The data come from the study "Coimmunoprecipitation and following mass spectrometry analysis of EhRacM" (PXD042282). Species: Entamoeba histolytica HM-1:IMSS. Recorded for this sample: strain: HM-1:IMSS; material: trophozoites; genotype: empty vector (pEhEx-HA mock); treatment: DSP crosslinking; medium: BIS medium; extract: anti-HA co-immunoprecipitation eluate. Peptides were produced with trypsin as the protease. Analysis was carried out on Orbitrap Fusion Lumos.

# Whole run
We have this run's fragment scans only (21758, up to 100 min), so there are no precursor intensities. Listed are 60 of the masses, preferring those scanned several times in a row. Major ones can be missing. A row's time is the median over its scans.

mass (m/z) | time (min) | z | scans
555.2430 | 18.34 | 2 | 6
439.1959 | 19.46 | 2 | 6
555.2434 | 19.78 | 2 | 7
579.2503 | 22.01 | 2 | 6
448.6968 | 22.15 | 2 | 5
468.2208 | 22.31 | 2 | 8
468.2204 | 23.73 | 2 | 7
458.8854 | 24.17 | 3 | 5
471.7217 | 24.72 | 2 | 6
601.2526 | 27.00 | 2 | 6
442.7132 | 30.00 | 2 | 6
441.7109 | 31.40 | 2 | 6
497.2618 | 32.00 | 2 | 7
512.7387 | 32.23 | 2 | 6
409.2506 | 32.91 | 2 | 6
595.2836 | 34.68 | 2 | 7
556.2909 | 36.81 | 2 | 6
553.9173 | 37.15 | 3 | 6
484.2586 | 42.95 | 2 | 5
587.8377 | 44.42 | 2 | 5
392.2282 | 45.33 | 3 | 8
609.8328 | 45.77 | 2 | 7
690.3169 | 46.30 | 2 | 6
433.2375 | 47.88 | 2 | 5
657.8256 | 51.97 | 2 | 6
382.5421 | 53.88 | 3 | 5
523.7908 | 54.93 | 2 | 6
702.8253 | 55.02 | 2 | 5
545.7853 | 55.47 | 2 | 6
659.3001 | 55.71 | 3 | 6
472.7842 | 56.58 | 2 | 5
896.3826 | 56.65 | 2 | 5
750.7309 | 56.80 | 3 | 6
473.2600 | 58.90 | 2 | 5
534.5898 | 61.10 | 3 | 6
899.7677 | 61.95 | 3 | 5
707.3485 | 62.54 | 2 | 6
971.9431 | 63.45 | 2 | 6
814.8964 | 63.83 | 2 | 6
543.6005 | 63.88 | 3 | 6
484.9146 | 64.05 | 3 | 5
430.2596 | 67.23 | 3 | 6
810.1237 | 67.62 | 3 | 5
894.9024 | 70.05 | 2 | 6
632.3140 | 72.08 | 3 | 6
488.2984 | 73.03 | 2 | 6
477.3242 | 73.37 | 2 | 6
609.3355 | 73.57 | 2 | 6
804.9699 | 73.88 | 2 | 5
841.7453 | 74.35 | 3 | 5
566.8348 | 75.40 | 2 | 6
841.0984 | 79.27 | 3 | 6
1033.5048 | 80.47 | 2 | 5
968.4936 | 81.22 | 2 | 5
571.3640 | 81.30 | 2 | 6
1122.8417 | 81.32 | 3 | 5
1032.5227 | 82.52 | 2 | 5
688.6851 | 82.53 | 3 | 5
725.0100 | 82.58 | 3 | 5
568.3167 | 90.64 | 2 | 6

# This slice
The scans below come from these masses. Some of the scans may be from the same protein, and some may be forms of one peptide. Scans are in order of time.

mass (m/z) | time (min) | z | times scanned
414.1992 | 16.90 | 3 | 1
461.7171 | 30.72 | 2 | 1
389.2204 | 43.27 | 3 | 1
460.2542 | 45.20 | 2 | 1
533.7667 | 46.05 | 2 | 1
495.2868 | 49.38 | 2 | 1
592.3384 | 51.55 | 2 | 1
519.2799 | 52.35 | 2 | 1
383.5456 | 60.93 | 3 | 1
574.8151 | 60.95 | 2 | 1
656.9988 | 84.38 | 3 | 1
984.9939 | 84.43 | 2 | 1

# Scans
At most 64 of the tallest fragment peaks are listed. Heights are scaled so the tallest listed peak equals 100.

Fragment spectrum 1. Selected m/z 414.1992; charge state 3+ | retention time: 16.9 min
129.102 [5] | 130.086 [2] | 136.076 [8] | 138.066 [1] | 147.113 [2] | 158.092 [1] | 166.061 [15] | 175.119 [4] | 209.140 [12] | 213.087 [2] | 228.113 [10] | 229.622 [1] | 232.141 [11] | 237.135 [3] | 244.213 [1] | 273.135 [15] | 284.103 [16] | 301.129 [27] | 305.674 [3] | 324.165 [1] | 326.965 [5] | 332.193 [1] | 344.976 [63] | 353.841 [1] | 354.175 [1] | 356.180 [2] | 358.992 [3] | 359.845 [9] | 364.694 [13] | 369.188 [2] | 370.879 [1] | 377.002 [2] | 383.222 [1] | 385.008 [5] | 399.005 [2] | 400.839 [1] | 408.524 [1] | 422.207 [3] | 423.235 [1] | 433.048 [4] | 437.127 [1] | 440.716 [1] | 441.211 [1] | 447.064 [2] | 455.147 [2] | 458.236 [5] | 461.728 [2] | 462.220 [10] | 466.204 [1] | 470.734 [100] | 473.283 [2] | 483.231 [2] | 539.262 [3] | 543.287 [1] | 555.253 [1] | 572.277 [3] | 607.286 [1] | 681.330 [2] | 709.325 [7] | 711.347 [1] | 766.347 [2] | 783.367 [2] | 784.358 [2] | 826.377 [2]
Call: YHPDRNPEGR
Reliability: 99%
Also possible: none
Peak annotations:
129.102 [5] n/a | 130.086 [2] n/a | 136.076 [8] immonium Y | 138.066 [1] n/a | 147.113 [2] n/a | 158.092 [1] y1-NH3 | 166.061 [15] n/a | 175.119 [4] y1 | 209.140 [12] n/a | 213.087 [2] int PD | 228.113 [10] n/a | 229.622 [1] y4++ | 232.141 [11] y2 | 237.135 [3] n/a | 244.213 [1] n/a | 273.135 [15] a2 | 284.103 [16] n/a | 301.129 [27] b2 | 305.674 [3] n/a | 324.165 [1] n/a | 326.965 [5] n/a | 332.193 [1] n/a | 344.976 [63] n/a | 353.841 [1] n/a | 354.175 [1] n/a | 356.180 [2] y6-NH3++ | 358.992 [3] n/a | 359.845 [9] y9+++ | 364.694 [13] y6++ | 369.188 [2] int PDR | 370.879 [1] n/a | 377.002 [2] n/a | 383.222 [1] n/a | 385.008 [5] n/a | 399.005 [2] n/a | 400.839 [1] n/a | 408.524 [1] p-NH3+++ | 422.207 [3] y7++ | 423.235 [1] n/a | 433.048 [4] n/a | 437.127 [1] n/a | 440.716 [1] n/a | 441.211 [1] y4-NH3 | 447.064 [2] n/a | 455.147 [2] n/a | 458.236 [5] y4 | 461.728 [2] y8-H2O++ | 462.220 [10] y8-NH3++ | 466.204 [1] n/a | 470.734 [100] y8++ | 473.283 [2] n/a | 483.231 [2] int PDRN | 539.262 [3] y9++ | 543.287 [1] n/a | 555.253 [1] y5-NH3 | 572.277 [3] y5 | 607.286 [1] n/a | 681.330 [2] n/a | 709.325 [7] int PDRNPE | 711.347 [1] y6-NH3 | 766.347 [2] n/a | 783.367 [2] n/a | 784.358 [2] n/a | 826.377 [2] y7-NH3

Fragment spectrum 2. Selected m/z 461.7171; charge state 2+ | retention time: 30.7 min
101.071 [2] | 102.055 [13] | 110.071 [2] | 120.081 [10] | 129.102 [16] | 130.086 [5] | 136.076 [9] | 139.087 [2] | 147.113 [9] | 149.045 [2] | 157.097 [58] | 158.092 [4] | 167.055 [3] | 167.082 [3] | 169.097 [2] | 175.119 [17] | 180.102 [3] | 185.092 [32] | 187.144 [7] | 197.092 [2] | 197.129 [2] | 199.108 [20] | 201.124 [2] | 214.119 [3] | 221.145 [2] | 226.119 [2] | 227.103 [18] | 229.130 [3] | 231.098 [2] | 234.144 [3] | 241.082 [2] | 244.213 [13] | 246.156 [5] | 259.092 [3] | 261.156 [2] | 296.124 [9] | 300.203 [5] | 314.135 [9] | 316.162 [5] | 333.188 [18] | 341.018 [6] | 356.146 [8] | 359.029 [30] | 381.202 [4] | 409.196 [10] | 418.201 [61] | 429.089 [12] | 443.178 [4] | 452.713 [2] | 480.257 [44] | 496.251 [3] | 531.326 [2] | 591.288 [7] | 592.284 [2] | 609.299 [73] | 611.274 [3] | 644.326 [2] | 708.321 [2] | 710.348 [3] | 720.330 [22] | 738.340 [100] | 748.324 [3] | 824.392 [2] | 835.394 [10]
Call: SPEEFSAR
Reliability: 99%
Also possible: none
Peak annotations:
101.071 [2] n/a | 102.055 [13] immonium E | 110.071 [2] n/a | 120.081 [10] immonium F | 129.102 [16] n/a | 130.086 [5] n/a | 136.076 [9] n/a | 139.087 [2] n/a | 147.113 [9] n/a | 149.045 [2] n/a | 157.097 [58] a2 | 158.092 [4] y1-NH3 | 167.055 [3] n/a | 167.082 [3] b2-H2O | 169.097 [2] n/a | 175.119 [17] y1 | 180.102 [3] n/a | 185.092 [32] b2 | 187.144 [7] n/a | 197.092 [2] n/a | 197.129 [2] n/a | 199.108 [20] int PE-CO | 201.124 [2] n/a | 214.119 [3] n/a | 221.145 [2] n/a | 226.119 [2] n/a | 227.103 [18] int PE | 229.130 [3] y2-NH3 | 231.098 [2] int EE-CO | 234.144 [3] n/a | 241.082 [2] int EE-H2O | 244.213 [13] n/a | 246.156 [5] y2 | 259.092 [3] int EE | 261.156 [2] n/a | 296.124 [9] b3-H2O | 300.203 [5] n/a | 314.135 [9] b3 | 316.162 [5] y3-NH3 | 333.188 [18] y3 | 341.018 [6] n/a | 356.146 [8] int PEE | 359.029 [30] n/a | 381.202 [4] n/a | 409.196 [10] y7-H2O++ | 418.201 [61] y7++ | 429.089 [12] n/a | 443.178 [4] b4 | 452.713 [2] p-H2O++ | 480.257 [44] y4 | 496.251 [3] n/a | 531.326 [2] n/a | 591.288 [7] y5-H2O | 592.284 [2] n/a | 609.299 [73] y5 | 611.274 [3] n/a | 644.326 [2] n/a | 708.321 [2] n/a | 710.348 [3] n/a | 720.330 [22] y6-H2O | 738.340 [100] y6 | 748.324 [3] n/a | 824.392 [2] n/a | 835.394 [10] y7

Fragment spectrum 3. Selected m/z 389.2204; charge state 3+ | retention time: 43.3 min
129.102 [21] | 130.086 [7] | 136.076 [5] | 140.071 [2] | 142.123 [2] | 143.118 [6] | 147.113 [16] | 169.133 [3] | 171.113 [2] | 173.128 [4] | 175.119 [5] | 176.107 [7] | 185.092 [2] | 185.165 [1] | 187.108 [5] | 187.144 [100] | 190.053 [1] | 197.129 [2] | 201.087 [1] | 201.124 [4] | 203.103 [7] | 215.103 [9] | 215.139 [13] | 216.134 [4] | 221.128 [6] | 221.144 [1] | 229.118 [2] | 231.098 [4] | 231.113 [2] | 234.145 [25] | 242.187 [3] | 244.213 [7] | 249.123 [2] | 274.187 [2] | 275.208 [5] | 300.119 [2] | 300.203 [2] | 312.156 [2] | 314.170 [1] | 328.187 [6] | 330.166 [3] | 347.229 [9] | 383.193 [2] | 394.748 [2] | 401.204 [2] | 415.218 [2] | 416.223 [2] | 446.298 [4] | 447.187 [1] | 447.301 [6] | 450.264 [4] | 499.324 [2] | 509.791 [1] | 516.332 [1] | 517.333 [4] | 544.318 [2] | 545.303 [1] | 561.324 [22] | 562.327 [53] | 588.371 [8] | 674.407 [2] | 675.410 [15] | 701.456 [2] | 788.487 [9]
Call: FTESLAEIKK
Reliability: 99%
Also possible: none
Peak annotations:
129.102 [21] y1-H2O | 130.086 [7] y1-NH3 | 136.076 [5] n/a | 140.071 [2] n/a | 142.123 [2] n/a | 143.118 [6] n/a | 147.113 [16] y1 | 169.133 [3] n/a | 171.113 [2] n/a | 173.128 [4] n/a | 175.119 [5] n/a | 176.107 [7] n/a | 185.092 [2] n/a | 185.165 [1] n/a | 187.108 [5] n/a | 187.144 [100] n/a | 190.053 [1] n/a | 197.129 [2] n/a | 201.087 [1] n/a | 201.124 [4] n/a | 203.103 [7] n/a | 215.103 [9] n/a | 215.139 [13] n/a | 216.134 [4] n/a | 221.128 [6] a2 | 221.144 [1] n/a | 229.118 [2] n/a | 231.098 [4] n/a | 231.113 [2] b2-H2O | 234.145 [25] n/a | 242.187 [3] n/a | 244.213 [7] n/a | 249.123 [2] b2 | 274.187 [2] n/a | 275.208 [5] y2 | 300.119 [2] n/a | 300.203 [2] n/a | 312.156 [2] n/a | 314.170 [1] n/a | 328.187 [6] n/a | 330.166 [3] n/a | 347.229 [9] n/a | 383.193 [2] n/a | 394.748 [2] y7++ | 401.204 [2] n/a | 415.218 [2] n/a | 416.223 [2] n/a | 446.298 [4] n/a | 447.187 [1] b4-H2O | 447.301 [6] n/a | 450.264 [4] y8-H2O++ | 499.324 [2] y4-H2O | 509.791 [1] y9++ | 516.332 [1] n/a | 517.333 [4] y4 | 544.318 [2] n/a | 545.303 [1] n/a | 561.324 [22] n/a | 562.327 [53] n/a | 588.371 [8] y5 | 674.407 [2] n/a | 675.410 [15] n/a | 701.456 [2] y6 | 788.487 [9] y7
Likely co-fragmented peptide: TLDVLSK [z=2] - 215.139 b2, 234.145 y2, 330.166 b3, 347.229 y3, 446.298 y4, 561.324 y5, 674.407 y6

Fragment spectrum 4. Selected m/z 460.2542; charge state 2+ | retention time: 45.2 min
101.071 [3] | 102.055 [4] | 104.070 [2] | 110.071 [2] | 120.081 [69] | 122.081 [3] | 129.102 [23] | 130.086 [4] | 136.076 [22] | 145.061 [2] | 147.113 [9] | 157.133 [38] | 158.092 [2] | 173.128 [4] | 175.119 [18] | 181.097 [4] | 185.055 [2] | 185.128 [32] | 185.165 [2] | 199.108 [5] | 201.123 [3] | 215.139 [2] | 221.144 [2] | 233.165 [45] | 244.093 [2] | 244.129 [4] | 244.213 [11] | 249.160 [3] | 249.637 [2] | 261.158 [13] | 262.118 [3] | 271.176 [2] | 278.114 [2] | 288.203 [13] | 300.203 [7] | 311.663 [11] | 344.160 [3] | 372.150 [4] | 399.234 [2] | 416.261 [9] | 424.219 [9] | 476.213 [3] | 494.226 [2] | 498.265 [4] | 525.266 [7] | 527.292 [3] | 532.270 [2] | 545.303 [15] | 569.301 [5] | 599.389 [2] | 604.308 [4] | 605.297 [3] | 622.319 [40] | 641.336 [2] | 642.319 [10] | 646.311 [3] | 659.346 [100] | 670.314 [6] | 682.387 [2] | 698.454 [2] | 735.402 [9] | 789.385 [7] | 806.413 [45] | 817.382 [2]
Call: LFNEQIR
Reliability: 99%
Also possible: none
Peak annotations:
101.071 [3] immonium Q | 102.055 [4] immonium E | 104.070 [2] n/a | 110.071 [2] n/a | 120.081 [69] immonium F | 122.081 [3] n/a | 129.102 [23] n/a | 130.086 [4] n/a | 136.076 [22] n/a | 145.061 [2] n/a | 147.113 [9] n/a | 157.133 [38] n/a | 158.092 [2] y1-NH3 | 173.128 [4] n/a | 175.119 [18] y1 | 181.097 [4] n/a | 185.055 [2] n/a | 185.128 [32] n/a | 185.165 [2] n/a | 199.108 [5] n/a | 201.123 [3] n/a | 215.139 [2] n/a | 221.144 [2] n/a | 233.165 [45] a2 | 244.093 [2] int NE | 244.129 [4] n/a | 244.213 [11] n/a | 249.160 [3] n/a | 249.637 [2] n/a | 261.158 [13] b2 | 262.118 [3] int FN | 271.176 [2] y2-NH3 | 278.114 [2] n/a | 288.203 [13] y2 | 300.203 [7] n/a | 311.663 [11] n/a | 344.160 [3] n/a | 372.150 [4] int NEQ | 399.234 [2] y3-NH3 | 416.261 [9] y3 | 424.219 [9] n/a | 476.213 [3] n/a | 494.226 [2] n/a | 498.265 [4] n/a | 525.266 [7] n/a | 527.292 [3] y4-H2O | 532.270 [2] n/a | 545.303 [15] y4 | 569.301 [5] n/a | 599.389 [2] n/a | 604.308 [4] n/a | 605.297 [3] n/a | 622.319 [40] n/a | 641.336 [2] y5-H2O | 642.319 [10] y5-NH3 | 646.311 [3] n/a | 659.346 [100] y5 | 670.314 [6] n/a | 682.387 [2] n/a | 698.454 [2] n/a | 735.402 [9] n/a | 789.385 [7] y6-NH3 | 806.413 [45] y6 | 817.382 [2] n/a
Likely co-fragmented peptide: AIIPTYNK [z=2] - 147.113 y1, 185.128 b2, 424.219 y3, 525.266 y4, 622.319 y5, 735.402 y6

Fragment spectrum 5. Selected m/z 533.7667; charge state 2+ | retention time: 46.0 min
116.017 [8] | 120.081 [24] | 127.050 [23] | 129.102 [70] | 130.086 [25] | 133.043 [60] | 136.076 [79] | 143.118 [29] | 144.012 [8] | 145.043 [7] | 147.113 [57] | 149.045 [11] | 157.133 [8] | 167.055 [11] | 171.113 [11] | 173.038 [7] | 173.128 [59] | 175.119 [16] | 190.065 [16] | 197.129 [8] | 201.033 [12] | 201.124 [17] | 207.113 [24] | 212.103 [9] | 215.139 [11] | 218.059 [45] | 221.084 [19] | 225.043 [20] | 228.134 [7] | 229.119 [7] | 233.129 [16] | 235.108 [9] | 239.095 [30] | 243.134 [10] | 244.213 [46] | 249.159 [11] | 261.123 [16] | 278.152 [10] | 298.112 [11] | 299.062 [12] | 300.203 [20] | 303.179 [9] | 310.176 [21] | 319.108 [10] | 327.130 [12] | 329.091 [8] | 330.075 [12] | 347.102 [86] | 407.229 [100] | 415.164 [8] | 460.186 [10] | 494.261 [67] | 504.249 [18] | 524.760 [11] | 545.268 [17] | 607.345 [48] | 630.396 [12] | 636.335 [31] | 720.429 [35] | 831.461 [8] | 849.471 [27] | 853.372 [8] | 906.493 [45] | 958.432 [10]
Call: C[Carbamidomethyl]GEILSPYK
Reliability: 99%
Also possible: none
Peak annotations:
116.017 [8] n/a | 120.081 [24] n/a | 127.050 [23] n/a | 129.102 [70] y1-H2O | 130.086 [25] y1-NH3 | 133.043 [60] a1 | 136.076 [79] immonium Y | 143.118 [29] n/a | 144.012 [8] n/a | 145.043 [7] n/a | 147.113 [57] y1 | 149.045 [11] n/a | 157.133 [8] n/a | 167.055 [11] n/a | 171.113 [11] n/a | 173.038 [7] n/a | 173.128 [59] int LS-CO | 175.119 [16] n/a | 190.065 [16] a2 | 197.129 [8] n/a | 201.033 [12] n/a | 201.124 [17] int LS | 207.113 [24] n/a | 212.103 [9] n/a | 215.139 [11] int EI-CO | 218.059 [45] b2 | 221.084 [19] n/a | 225.043 [20] n/a | 228.134 [7] n/a | 229.119 [7] n/a | 233.129 [16] int PY-CO | 235.108 [9] n/a | 239.095 [30] n/a | 243.134 [10] int EI | 244.213 [46] n/a | 249.159 [11] n/a | 261.123 [16] int PY | 278.152 [10] n/a | 298.112 [11] n/a | 299.062 [12] n/a | 300.203 [20] n/a | 303.179 [9] n/a | 310.176 [21] y2 | 319.108 [10] a3 | 327.130 [12] n/a | 329.091 [8] b3-H2O | 330.075 [12] n/a | 347.102 [86] b3 | 407.229 [100] y3 | 415.164 [8] n/a | 460.186 [10] b4 | 494.261 [67] y4 | 504.249 [18] n/a | 524.760 [11] p-H2O++ | 545.268 [17] n/a | 607.345 [48] y5 | 630.396 [12] n/a | 636.335 [31] n/a | 720.429 [35] y6 | 831.461 [8] y7-H2O | 849.471 [27] y7 | 853.372 [8] n/a | 906.493 [45] y8 | 958.432 [10] n/a

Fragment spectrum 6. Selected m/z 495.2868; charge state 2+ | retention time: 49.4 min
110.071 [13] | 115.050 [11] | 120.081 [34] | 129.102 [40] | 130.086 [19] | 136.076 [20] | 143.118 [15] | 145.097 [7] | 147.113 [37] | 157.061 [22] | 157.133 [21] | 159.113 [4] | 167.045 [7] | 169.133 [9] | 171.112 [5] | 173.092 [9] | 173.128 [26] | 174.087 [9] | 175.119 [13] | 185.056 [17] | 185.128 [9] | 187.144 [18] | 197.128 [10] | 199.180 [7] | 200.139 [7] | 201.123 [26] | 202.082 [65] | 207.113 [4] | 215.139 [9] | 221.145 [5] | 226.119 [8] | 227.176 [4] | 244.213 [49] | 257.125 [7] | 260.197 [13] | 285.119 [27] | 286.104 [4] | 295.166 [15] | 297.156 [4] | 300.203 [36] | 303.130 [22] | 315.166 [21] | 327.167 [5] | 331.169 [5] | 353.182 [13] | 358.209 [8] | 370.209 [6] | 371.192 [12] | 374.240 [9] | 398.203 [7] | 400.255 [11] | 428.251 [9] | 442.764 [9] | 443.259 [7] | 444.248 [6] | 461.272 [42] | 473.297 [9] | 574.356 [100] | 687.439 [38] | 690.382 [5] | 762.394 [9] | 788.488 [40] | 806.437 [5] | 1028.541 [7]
Call: SNTILSNIK
Reliability: 99%
Also possible: none
Peak annotations:
110.071 [13] n/a | 115.050 [11] n/a | 120.081 [34] n/a | 129.102 [40] y1-H2O | 130.086 [19] y1-NH3 | 136.076 [20] n/a | 143.118 [15] n/a | 145.097 [7] n/a | 147.113 [37] y1 | 157.061 [22] n/a | 157.133 [21] n/a | 159.113 [4] n/a | 167.045 [7] n/a | 169.133 [9] n/a | 171.112 [5] n/a | 173.092 [9] n/a | 173.128 [26] int LS-CO | 174.087 [9] a2 | 175.119 [13] n/a | 185.056 [17] b2-NH3 | 185.128 [9] n/a | 187.144 [18] int TI-CO | 197.128 [10] int TI-H2O | 199.180 [7] int IL-CO | 200.139 [7] n/a | 201.123 [26] int LS | 202.082 [65] b2 | 207.113 [4] n/a | 215.139 [9] int TI | 221.145 [5] n/a | 226.119 [8] n/a | 227.176 [4] int IL | 244.213 [49] n/a | 257.125 [7] n/a | 260.197 [13] y2 | 285.119 [27] b3-H2O | 286.104 [4] b3-NH3 | 295.166 [15] n/a | 297.156 [4] int LSN-H2O | 300.203 [36] n/a | 303.130 [22] b3 | 315.166 [21] int LSN | 327.167 [5] n/a | 331.169 [5] n/a | 353.182 [13] n/a | 358.209 [8] n/a | 370.209 [6] n/a | 371.192 [12] n/a | 374.240 [9] y3 | 398.203 [7] b4-H2O | 400.255 [11] n/a | 428.251 [9] int ILSN | 442.764 [9] y8-H2O++ | 443.259 [7] y4-H2O | 444.248 [6] y4-NH3 | 461.272 [42] y4 | 473.297 [9] n/a | 574.356 [100] y5 | 687.439 [38] y6 | 690.382 [5] n/a | 762.394 [9] n/a | 788.488 [40] y7 | 806.437 [5] n/a | 1028.541 [7] n/a

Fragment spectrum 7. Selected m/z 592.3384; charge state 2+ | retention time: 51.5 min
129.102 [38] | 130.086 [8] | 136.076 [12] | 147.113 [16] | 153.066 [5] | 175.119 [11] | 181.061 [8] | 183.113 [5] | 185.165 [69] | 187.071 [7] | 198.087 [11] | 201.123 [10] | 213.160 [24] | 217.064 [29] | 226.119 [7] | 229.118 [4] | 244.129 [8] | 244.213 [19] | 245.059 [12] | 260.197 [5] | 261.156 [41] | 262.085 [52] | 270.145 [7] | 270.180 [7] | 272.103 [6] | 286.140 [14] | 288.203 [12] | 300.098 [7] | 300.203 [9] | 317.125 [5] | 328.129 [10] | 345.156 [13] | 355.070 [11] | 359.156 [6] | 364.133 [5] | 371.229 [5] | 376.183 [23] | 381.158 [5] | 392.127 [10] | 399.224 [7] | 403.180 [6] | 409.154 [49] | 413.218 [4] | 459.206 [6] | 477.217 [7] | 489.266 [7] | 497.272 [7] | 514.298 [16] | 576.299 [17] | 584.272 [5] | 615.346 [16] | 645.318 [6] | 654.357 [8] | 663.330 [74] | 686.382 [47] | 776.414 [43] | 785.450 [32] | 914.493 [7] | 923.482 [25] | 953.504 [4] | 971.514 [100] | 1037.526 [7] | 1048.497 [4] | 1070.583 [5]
Call: LVGEVATPEIR
Reliability: 99%
Also possible: none
Peak annotations:
129.102 [38] n/a | 130.086 [8] n/a | 136.076 [12] n/a | 147.113 [16] n/a | 153.066 [5] n/a | 175.119 [11] y1 | 181.061 [8] n/a | 183.113 [5] n/a | 185.165 [69] a2 | 187.071 [7] n/a | 198.087 [11] n/a | 201.123 [10] n/a | 213.160 [24] b2 | 217.064 [29] n/a | 226.119 [7] n/a | 229.118 [4] n/a | 244.129 [8] n/a | 244.213 [19] n/a | 245.059 [12] n/a | 260.197 [5] n/a | 261.156 [41] n/a | 262.085 [52] n/a | 270.145 [7] int ATP | 270.180 [7] b3 | 272.103 [6] n/a | 286.140 [14] int VGE | 288.203 [12] y2 | 300.098 [7] n/a | 300.203 [9] n/a | 317.125 [5] n/a | 328.129 [10] n/a | 345.156 [13] n/a | 355.070 [11] n/a | 359.156 [6] n/a | 364.133 [5] n/a | 371.229 [5] a4 | 376.183 [23] n/a | 381.158 [5] n/a | 392.127 [10] n/a | 399.224 [7] b4 | 403.180 [6] n/a | 409.154 [49] n/a | 413.218 [4] n/a | 459.206 [6] n/a | 477.217 [7] n/a | 489.266 [7] n/a | 497.272 [7] y4-NH3 | 514.298 [16] y4 | 576.299 [17] n/a | 584.272 [5] n/a | 615.346 [16] y5 | 645.318 [6] n/a | 654.357 [8] n/a | 663.330 [74] n/a | 686.382 [47] y6 | 776.414 [43] n/a | 785.450 [32] y7 | 914.493 [7] y8 | 923.482 [25] n/a | 953.504 [4] y9-H2O | 971.514 [100] y9 | 1037.526 [7] n/a | 1048.497 [4] n/a | 1070.583 [5] y10
Likely co-fragmented peptide: M[Oxidation]NFISSIDNK [z=2] - 147.113 y1, 261.156 y2, 262.085 b2, 376.183 y3, 409.154 b3, 489.266 y4, 576.299 y5, 663.330 y6, 776.414 y7, 923.482 y8, 1037.526 y9

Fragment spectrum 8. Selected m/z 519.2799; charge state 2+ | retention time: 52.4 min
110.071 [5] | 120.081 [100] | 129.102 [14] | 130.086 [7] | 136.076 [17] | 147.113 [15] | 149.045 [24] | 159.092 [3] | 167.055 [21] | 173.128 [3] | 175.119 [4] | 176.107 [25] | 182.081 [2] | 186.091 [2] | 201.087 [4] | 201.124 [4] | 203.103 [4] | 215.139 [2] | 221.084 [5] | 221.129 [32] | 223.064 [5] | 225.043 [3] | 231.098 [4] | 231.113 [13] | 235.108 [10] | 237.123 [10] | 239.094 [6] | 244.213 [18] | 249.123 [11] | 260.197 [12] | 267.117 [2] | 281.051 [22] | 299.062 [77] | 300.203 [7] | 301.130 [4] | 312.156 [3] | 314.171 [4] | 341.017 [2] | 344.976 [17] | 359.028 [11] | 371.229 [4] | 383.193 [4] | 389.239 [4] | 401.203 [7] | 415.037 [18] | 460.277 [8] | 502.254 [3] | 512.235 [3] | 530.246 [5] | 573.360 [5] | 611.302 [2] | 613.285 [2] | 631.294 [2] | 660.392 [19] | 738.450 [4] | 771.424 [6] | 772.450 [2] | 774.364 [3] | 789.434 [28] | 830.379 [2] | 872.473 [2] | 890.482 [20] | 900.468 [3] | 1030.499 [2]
Relative to scan 3, the neutral mass is about 128.09 Da lighter. Shared peaks include that scan's b2 and y1. Moved by the same mass: scan 3's y4 to 389.239 (y3 here), y5 to 460.277 (y4 here), y6 to 573.360 (y5 here), y7 to 660.392 (y6 here).
Call: FTESLAEIK
Reliability: 99%
Also possible: none
Peak annotations:
110.071 [5] n/a | 120.081 [100] immonium F | 129.102 [14] y1-H2O | 130.086 [7] y1-NH3 | 136.076 [17] n/a | 147.113 [15] y1 | 149.045 [24] n/a | 159.092 [3] n/a | 167.055 [21] n/a | 173.128 [3] int SL-CO | 175.119 [4] n/a | 176.107 [25] n/a | 182.081 [2] n/a | 186.091 [2] n/a | 201.087 [4] int AE | 201.124 [4] int SL | 203.103 [4] int TE-CO | 215.139 [2] n/a | 221.084 [5] n/a | 221.129 [32] a2 | 223.064 [5] n/a | 225.043 [3] n/a | 231.098 [4] int TE | 231.113 [13] b2-H2O | 235.108 [10] n/a | 237.123 [10] n/a | 239.094 [6] n/a | 244.213 [18] n/a | 249.123 [11] b2 | 260.197 [12] y2 | 267.117 [2] n/a | 281.051 [22] n/a | 299.062 [77] n/a | 300.203 [7] n/a | 301.130 [4] n/a | 312.156 [3] n/a | 314.171 [4] int LAE | 341.017 [2] n/a | 344.976 [17] n/a | 359.028 [11] n/a | 371.229 [4] y3-H2O | 383.193 [4] n/a | 389.239 [4] y3 | 401.203 [7] int ESLA | 415.037 [18] n/a | 460.277 [8] y4 | 502.254 [3] n/a | 512.235 [3] n/a | 530.246 [5] n/a | 573.360 [5] y5 | 611.302 [2] n/a | 613.285 [2] n/a | 631.294 [2] n/a | 660.392 [19] y6 | 738.450 [4] n/a | 771.424 [6] y7-H2O | 772.450 [2] n/a | 774.364 [3] n/a | 789.434 [28] y7 | 830.379 [2] n/a | 872.473 [2] y8-H2O | 890.482 [20] y8 | 900.468 [3] n/a | 1030.499 [2] n/a

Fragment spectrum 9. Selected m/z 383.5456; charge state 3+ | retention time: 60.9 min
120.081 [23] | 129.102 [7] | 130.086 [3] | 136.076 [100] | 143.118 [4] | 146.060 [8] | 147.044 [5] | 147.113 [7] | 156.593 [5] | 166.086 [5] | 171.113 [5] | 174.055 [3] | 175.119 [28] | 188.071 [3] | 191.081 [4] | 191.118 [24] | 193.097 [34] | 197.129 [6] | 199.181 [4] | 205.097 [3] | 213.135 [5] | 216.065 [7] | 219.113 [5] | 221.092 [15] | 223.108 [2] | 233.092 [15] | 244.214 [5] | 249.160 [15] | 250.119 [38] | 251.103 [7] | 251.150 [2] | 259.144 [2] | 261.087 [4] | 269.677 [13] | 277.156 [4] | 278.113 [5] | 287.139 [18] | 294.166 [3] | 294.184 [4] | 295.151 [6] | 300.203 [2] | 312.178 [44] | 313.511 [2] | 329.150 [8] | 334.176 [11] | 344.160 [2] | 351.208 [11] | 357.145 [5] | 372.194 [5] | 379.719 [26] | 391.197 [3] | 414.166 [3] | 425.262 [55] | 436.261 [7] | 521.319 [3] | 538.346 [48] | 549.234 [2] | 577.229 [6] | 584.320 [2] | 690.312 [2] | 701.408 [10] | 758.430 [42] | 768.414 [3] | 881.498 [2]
Call: NYLGYLIHR
Reliability: 99%
Also possible: none
Peak annotations:
120.081 [23] n/a | 129.102 [7] n/a | 130.086 [3] n/a | 136.076 [100] immonium Y | 143.118 [4] int LG-CO | 146.060 [8] n/a | 147.044 [5] n/a | 147.113 [7] n/a | 156.593 [5] y2++ | 166.086 [5] n/a | 171.113 [5] int LG | 174.055 [3] n/a | 175.119 [28] y1 | 188.071 [3] n/a | 191.081 [4] n/a | 191.118 [24] n/a | 193.097 [34] int GY-CO | 197.129 [6] n/a | 199.181 [4] n/a | 205.097 [3] n/a | 213.135 [5] y3++ | 216.065 [7] n/a | 219.113 [5] n/a | 221.092 [15] int GY | 223.108 [2] n/a | 233.092 [15] n/a | 244.214 [5] n/a | 249.160 [15] int YL-CO | 250.119 [38] a2 | 251.103 [7] n/a | 251.150 [2] int IH | 259.144 [2] n/a | 261.087 [4] b2-NH3 | 269.677 [13] y4++ | 277.156 [4] int YL | 278.113 [5] b2 | 287.139 [18] n/a | 294.166 [3] y2-H2O | 294.184 [4] n/a | 295.151 [6] y2-NH3 | 300.203 [2] n/a | 312.178 [44] y2 | 313.511 [2] n/a | 329.150 [8] n/a | 334.176 [11] int YLG | 344.160 [2] n/a | 351.208 [11] y5++ | 357.145 [5] n/a | 372.194 [5] n/a | 379.719 [26] y6++ | 391.197 [3] b3 | 414.166 [3] n/a | 425.262 [55] y3 | 436.261 [7] y7++ | 521.319 [3] y4-NH3 | 538.346 [48] y4 | 549.234 [2] n/a | 577.229 [6] n/a | 584.320 [2] n/a | 690.312 [2] n/a | 701.408 [10] y5 | 758.430 [42] y6 | 768.414 [3] n/a | 881.498 [2] n/a

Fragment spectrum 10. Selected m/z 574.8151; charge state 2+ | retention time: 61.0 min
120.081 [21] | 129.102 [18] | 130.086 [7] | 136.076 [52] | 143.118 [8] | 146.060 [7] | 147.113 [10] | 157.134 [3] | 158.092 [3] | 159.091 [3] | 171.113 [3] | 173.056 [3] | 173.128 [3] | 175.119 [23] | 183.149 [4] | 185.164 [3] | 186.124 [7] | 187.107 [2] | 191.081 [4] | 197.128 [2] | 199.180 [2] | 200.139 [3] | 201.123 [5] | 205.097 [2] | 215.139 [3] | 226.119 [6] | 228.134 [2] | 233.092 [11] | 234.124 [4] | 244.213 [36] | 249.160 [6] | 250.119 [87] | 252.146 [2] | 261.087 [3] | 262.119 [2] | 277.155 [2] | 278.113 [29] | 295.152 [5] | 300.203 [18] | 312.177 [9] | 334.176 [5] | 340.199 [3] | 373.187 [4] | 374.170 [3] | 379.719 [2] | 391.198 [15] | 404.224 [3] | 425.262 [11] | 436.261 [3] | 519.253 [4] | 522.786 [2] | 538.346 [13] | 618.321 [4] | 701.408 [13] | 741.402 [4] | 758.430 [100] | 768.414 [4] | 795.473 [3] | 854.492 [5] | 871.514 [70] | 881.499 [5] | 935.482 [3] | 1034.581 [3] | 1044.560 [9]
Same neutral mass as scan 9, at another charge and at about the same time. Recurring here: scan 9's y1, y2, y3, y4, y5, y6, y6++ and y7++.
Call: NYLGYLIHR
Reliability: 99%
Also possible: none
Peak annotations:
120.081 [21] n/a | 129.102 [18] n/a | 130.086 [7] n/a | 136.076 [52] immonium Y | 143.118 [8] int LG-CO | 146.060 [7] n/a | 147.113 [10] n/a | 157.134 [3] n/a | 158.092 [3] y1-NH3 | 159.091 [3] n/a | 171.113 [3] int LG | 173.056 [3] n/a | 173.128 [3] n/a | 175.119 [23] y1 | 183.149 [4] n/a | 185.164 [3] n/a | 186.124 [7] n/a | 187.107 [2] n/a | 191.081 [4] n/a | 197.128 [2] n/a | 199.180 [2] n/a | 200.139 [3] n/a | 201.123 [5] n/a | 205.097 [2] n/a | 215.139 [3] n/a | 226.119 [6] n/a | 228.134 [2] n/a | 233.092 [11] n/a | 234.124 [4] n/a | 244.213 [36] n/a | 249.160 [6] int YL-CO | 250.119 [87] a2 | 252.146 [2] n/a | 261.087 [3] b2-NH3 | 262.119 [2] n/a | 277.155 [2] int YL | 278.113 [29] b2 | 295.152 [5] y2-NH3 | 300.203 [18] n/a | 312.177 [9] y2 | 334.176 [5] int YLG | 340.199 [3] n/a | 373.187 [4] b3-H2O | 374.170 [3] b3-NH3 | 379.719 [2] y6++ | 391.198 [15] b3 | 404.224 [3] n/a | 425.262 [11] y3 | 436.261 [3] y7++ | 519.253 [4] n/a | 522.786 [2] n/a | 538.346 [13] y4 | 618.321 [4] n/a | 701.408 [13] y5 | 741.402 [4] y6-NH3 | 758.430 [100] y6 | 768.414 [4] n/a | 795.473 [3] n/a | 854.492 [5] y7-NH3 | 871.514 [70] y7 | 881.499 [5] n/a | 935.482 [3] n/a | 1034.581 [3] y8 | 1044.560 [9] n/a

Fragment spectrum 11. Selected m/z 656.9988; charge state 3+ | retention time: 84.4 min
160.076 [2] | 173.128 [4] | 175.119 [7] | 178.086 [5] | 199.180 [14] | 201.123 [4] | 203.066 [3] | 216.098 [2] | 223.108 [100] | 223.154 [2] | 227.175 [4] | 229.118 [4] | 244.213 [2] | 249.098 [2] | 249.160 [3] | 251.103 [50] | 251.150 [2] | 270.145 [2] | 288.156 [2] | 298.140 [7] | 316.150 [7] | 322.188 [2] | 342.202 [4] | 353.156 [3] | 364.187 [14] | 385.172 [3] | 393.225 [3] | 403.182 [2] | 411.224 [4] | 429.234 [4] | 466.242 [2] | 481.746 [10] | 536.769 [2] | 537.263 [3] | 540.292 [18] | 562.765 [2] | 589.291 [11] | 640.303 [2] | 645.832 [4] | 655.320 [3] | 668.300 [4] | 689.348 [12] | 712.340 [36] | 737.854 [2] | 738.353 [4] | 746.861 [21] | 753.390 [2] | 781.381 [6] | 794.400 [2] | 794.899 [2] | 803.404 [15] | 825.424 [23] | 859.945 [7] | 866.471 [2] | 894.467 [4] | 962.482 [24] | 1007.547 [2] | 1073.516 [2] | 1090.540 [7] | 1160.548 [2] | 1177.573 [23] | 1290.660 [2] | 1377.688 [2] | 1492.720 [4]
Call: SYLIDSISQHIGDFAFR
Reliability: 99%
Also possible: none
Peak annotations:
160.076 [2] n/a | 173.128 [4] int SI-CO | 175.119 [7] y1 | 178.086 [5] n/a | 199.180 [14] int LI-CO | 201.123 [4] int SI | 203.066 [3] int DS | 216.098 [2] int SQ | 223.108 [100] a2 | 223.154 [2] int HI-CO | 227.175 [4] int LI | 229.118 [4] int ID | 244.213 [2] n/a | 249.098 [2] n/a | 249.160 [3] n/a | 251.103 [50] b2 | 251.150 [2] int HI | 270.145 [2] int SIS-H2O | 288.156 [2] int SIS | 298.140 [7] int IDS-H2O | 316.150 [7] int IDS | 322.188 [2] y2 | 342.202 [4] int LID | 353.156 [3] int SQH | 364.187 [14] b3 | 385.172 [3] n/a | 393.225 [3] y3 | 403.182 [2] int DSIS | 411.224 [4] n/a | 429.234 [4] int LIDS | 466.242 [2] int ISQH | 481.746 [10] y8++ | 536.769 [2] y9-H2O++ | 537.263 [3] y9-NH3++ | 540.292 [18] y4 | 562.765 [2] n/a | 589.291 [11] y10++ | 640.303 [2] n/a | 645.832 [4] y11++ | 655.320 [3] y5 | 668.300 [4] n/a | 689.348 [12] y12++ | 712.340 [36] y6 | 737.854 [2] y13-H2O++ | 738.353 [4] y13-NH3++ | 746.861 [21] y13++ | 753.390 [2] n/a | 781.381 [6] n/a | 794.400 [2] y14-H2O++ | 794.899 [2] y14-H2O++ iso1 | 803.404 [15] y14++ | 825.424 [23] y7 | 859.945 [7] y15++ | 866.471 [2] n/a | 894.467 [4] n/a | 962.482 [24] y8 | 1007.547 [2] n/a | 1073.516 [2] y9-NH3 | 1090.540 [7] y9 | 1160.548 [2] y10-NH3 | 1177.573 [23] y10 | 1290.660 [2] y11 | 1377.688 [2] y12 | 1492.720 [4] y13

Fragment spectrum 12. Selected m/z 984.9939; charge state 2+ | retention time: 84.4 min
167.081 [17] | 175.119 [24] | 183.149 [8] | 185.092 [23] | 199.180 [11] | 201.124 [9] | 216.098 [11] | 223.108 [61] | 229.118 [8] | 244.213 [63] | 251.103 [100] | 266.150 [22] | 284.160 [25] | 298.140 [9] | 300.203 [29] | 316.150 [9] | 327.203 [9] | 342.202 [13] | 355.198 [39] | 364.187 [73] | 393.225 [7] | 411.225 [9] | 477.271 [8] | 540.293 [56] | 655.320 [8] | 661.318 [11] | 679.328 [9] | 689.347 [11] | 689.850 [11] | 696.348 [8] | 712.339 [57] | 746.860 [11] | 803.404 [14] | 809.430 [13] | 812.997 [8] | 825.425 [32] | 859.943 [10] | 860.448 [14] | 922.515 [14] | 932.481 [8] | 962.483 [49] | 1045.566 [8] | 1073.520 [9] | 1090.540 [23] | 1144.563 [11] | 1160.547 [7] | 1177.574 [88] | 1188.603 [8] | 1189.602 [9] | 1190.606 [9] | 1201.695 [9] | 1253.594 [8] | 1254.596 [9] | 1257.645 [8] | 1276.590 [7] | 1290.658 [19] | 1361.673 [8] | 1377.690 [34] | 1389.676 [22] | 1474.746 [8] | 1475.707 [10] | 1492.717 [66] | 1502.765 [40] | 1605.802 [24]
Same neutral mass as scan 11, in a different charge state and at about the same time. Shared peaks include that scan's y10, y11, y12, y12++, y13, y13++, y14++ and y15++.
Call: SYLIDSISQHIGDFAFR
Reliability: 99%
Also possible: none
Peak annotations:
167.081 [17] n/a | 175.119 [24] y1 | 183.149 [8] n/a | 185.092 [23] n/a | 199.180 [11] n/a | 201.124 [9] int SI | 216.098 [11] int SQ | 223.108 [61] a2 | 229.118 [8] int ID | 244.213 [63] n/a | 251.103 [100] b2 | 266.150 [22] n/a | 284.160 [25] n/a | 298.140 [9] int IDS-H2O | 300.203 [29] n/a | 316.150 [9] int IDS | 327.203 [9] n/a | 342.202 [13] int LID | 355.198 [39] n/a | 364.187 [73] b3 | 393.225 [7] y3 | 411.225 [9] n/a | 477.271 [8] b4 | 540.293 [56] y4 | 655.320 [8] y5 | 661.318 [11] b6-H2O | 679.328 [9] b6 | 689.347 [11] y12++ | 689.850 [11] y12++ iso1 | 696.348 [8] n/a | 712.339 [57] y6 | 746.860 [11] y13++ | 803.404 [14] y14++ | 809.430 [13] n/a | 812.997 [8] n/a | 825.425 [32] y7 | 859.943 [10] y15++ | 860.448 [14] y15++ iso1 | 922.515 [14] n/a | 932.481 [8] y16-H2O++ | 962.483 [49] y8 | 1045.566 [8] n/a | 1073.520 [9] y9-NH3 | 1090.540 [23] y9 | 1144.563 [11] b10 | 1160.547 [7] y10-NH3 | 1177.574 [88] y10 | 1188.603 [8] n/a | 1189.602 [9] n/a | 1190.606 [9] n/a | 1201.695 [9] n/a | 1253.594 [8] n/a | 1254.596 [9] n/a | 1257.645 [8] b11 | 1276.590 [7] n/a | 1290.658 [19] y11 | 1361.673 [8] n/a | 1377.690 [34] y12 | 1389.676 [22] n/a | 1474.746 [8] n/a | 1475.707 [10] n/a | 1492.717 [66] y13 | 1502.765 [40] n/a | 1605.802 [24] y14

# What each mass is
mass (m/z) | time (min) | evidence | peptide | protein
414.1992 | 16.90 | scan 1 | YHPDRNPEGR | J domain-containing protein (C4M2V8)
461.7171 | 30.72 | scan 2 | SPEEFSAR | J domain-containing protein (C4M2V8)
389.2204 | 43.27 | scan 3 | FTESLAEIKK | J domain-containing protein (C4M2V8)
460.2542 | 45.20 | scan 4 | LFNEQIR | J domain-containing protein (C4M2V8)
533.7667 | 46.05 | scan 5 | C[Carbamidomethyl]GEILSPYK | J domain-containing protein (C4M2V8)
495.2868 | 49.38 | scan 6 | SNTILSNIK | J domain-containing protein (C4M2V8)
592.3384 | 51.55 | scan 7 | LVGEVATPEIR | J domain-containing protein (C4M2V8)
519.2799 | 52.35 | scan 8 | FTESLAEIK | J domain-containing protein (C4M2V8)
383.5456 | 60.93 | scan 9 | NYLGYLIHR | J domain-containing protein (C4M2V8)
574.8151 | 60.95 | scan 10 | NYLGYLIHR | J domain-containing protein (C4M2V8)
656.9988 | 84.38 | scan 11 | SYLIDSISQHIGDFAFR | J domain-containing protein (C4M2V8)
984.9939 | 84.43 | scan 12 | SYLIDSISQHIGDFAFR | J domain-containing protein (C4M2V8)

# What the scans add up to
- Scans 1, 2, 3, 4, 5, 6, 7, 8, 9, 10, 11 and 12: 10 peptides of J domain-containing protein (EHI_188910, C4M2V8). These scans cover residues 1118-1136, 1143-1159, 1261-1270, 1309-1317, 1396-1414, 1449-1457 and 1587-1593 of its 2111 residues.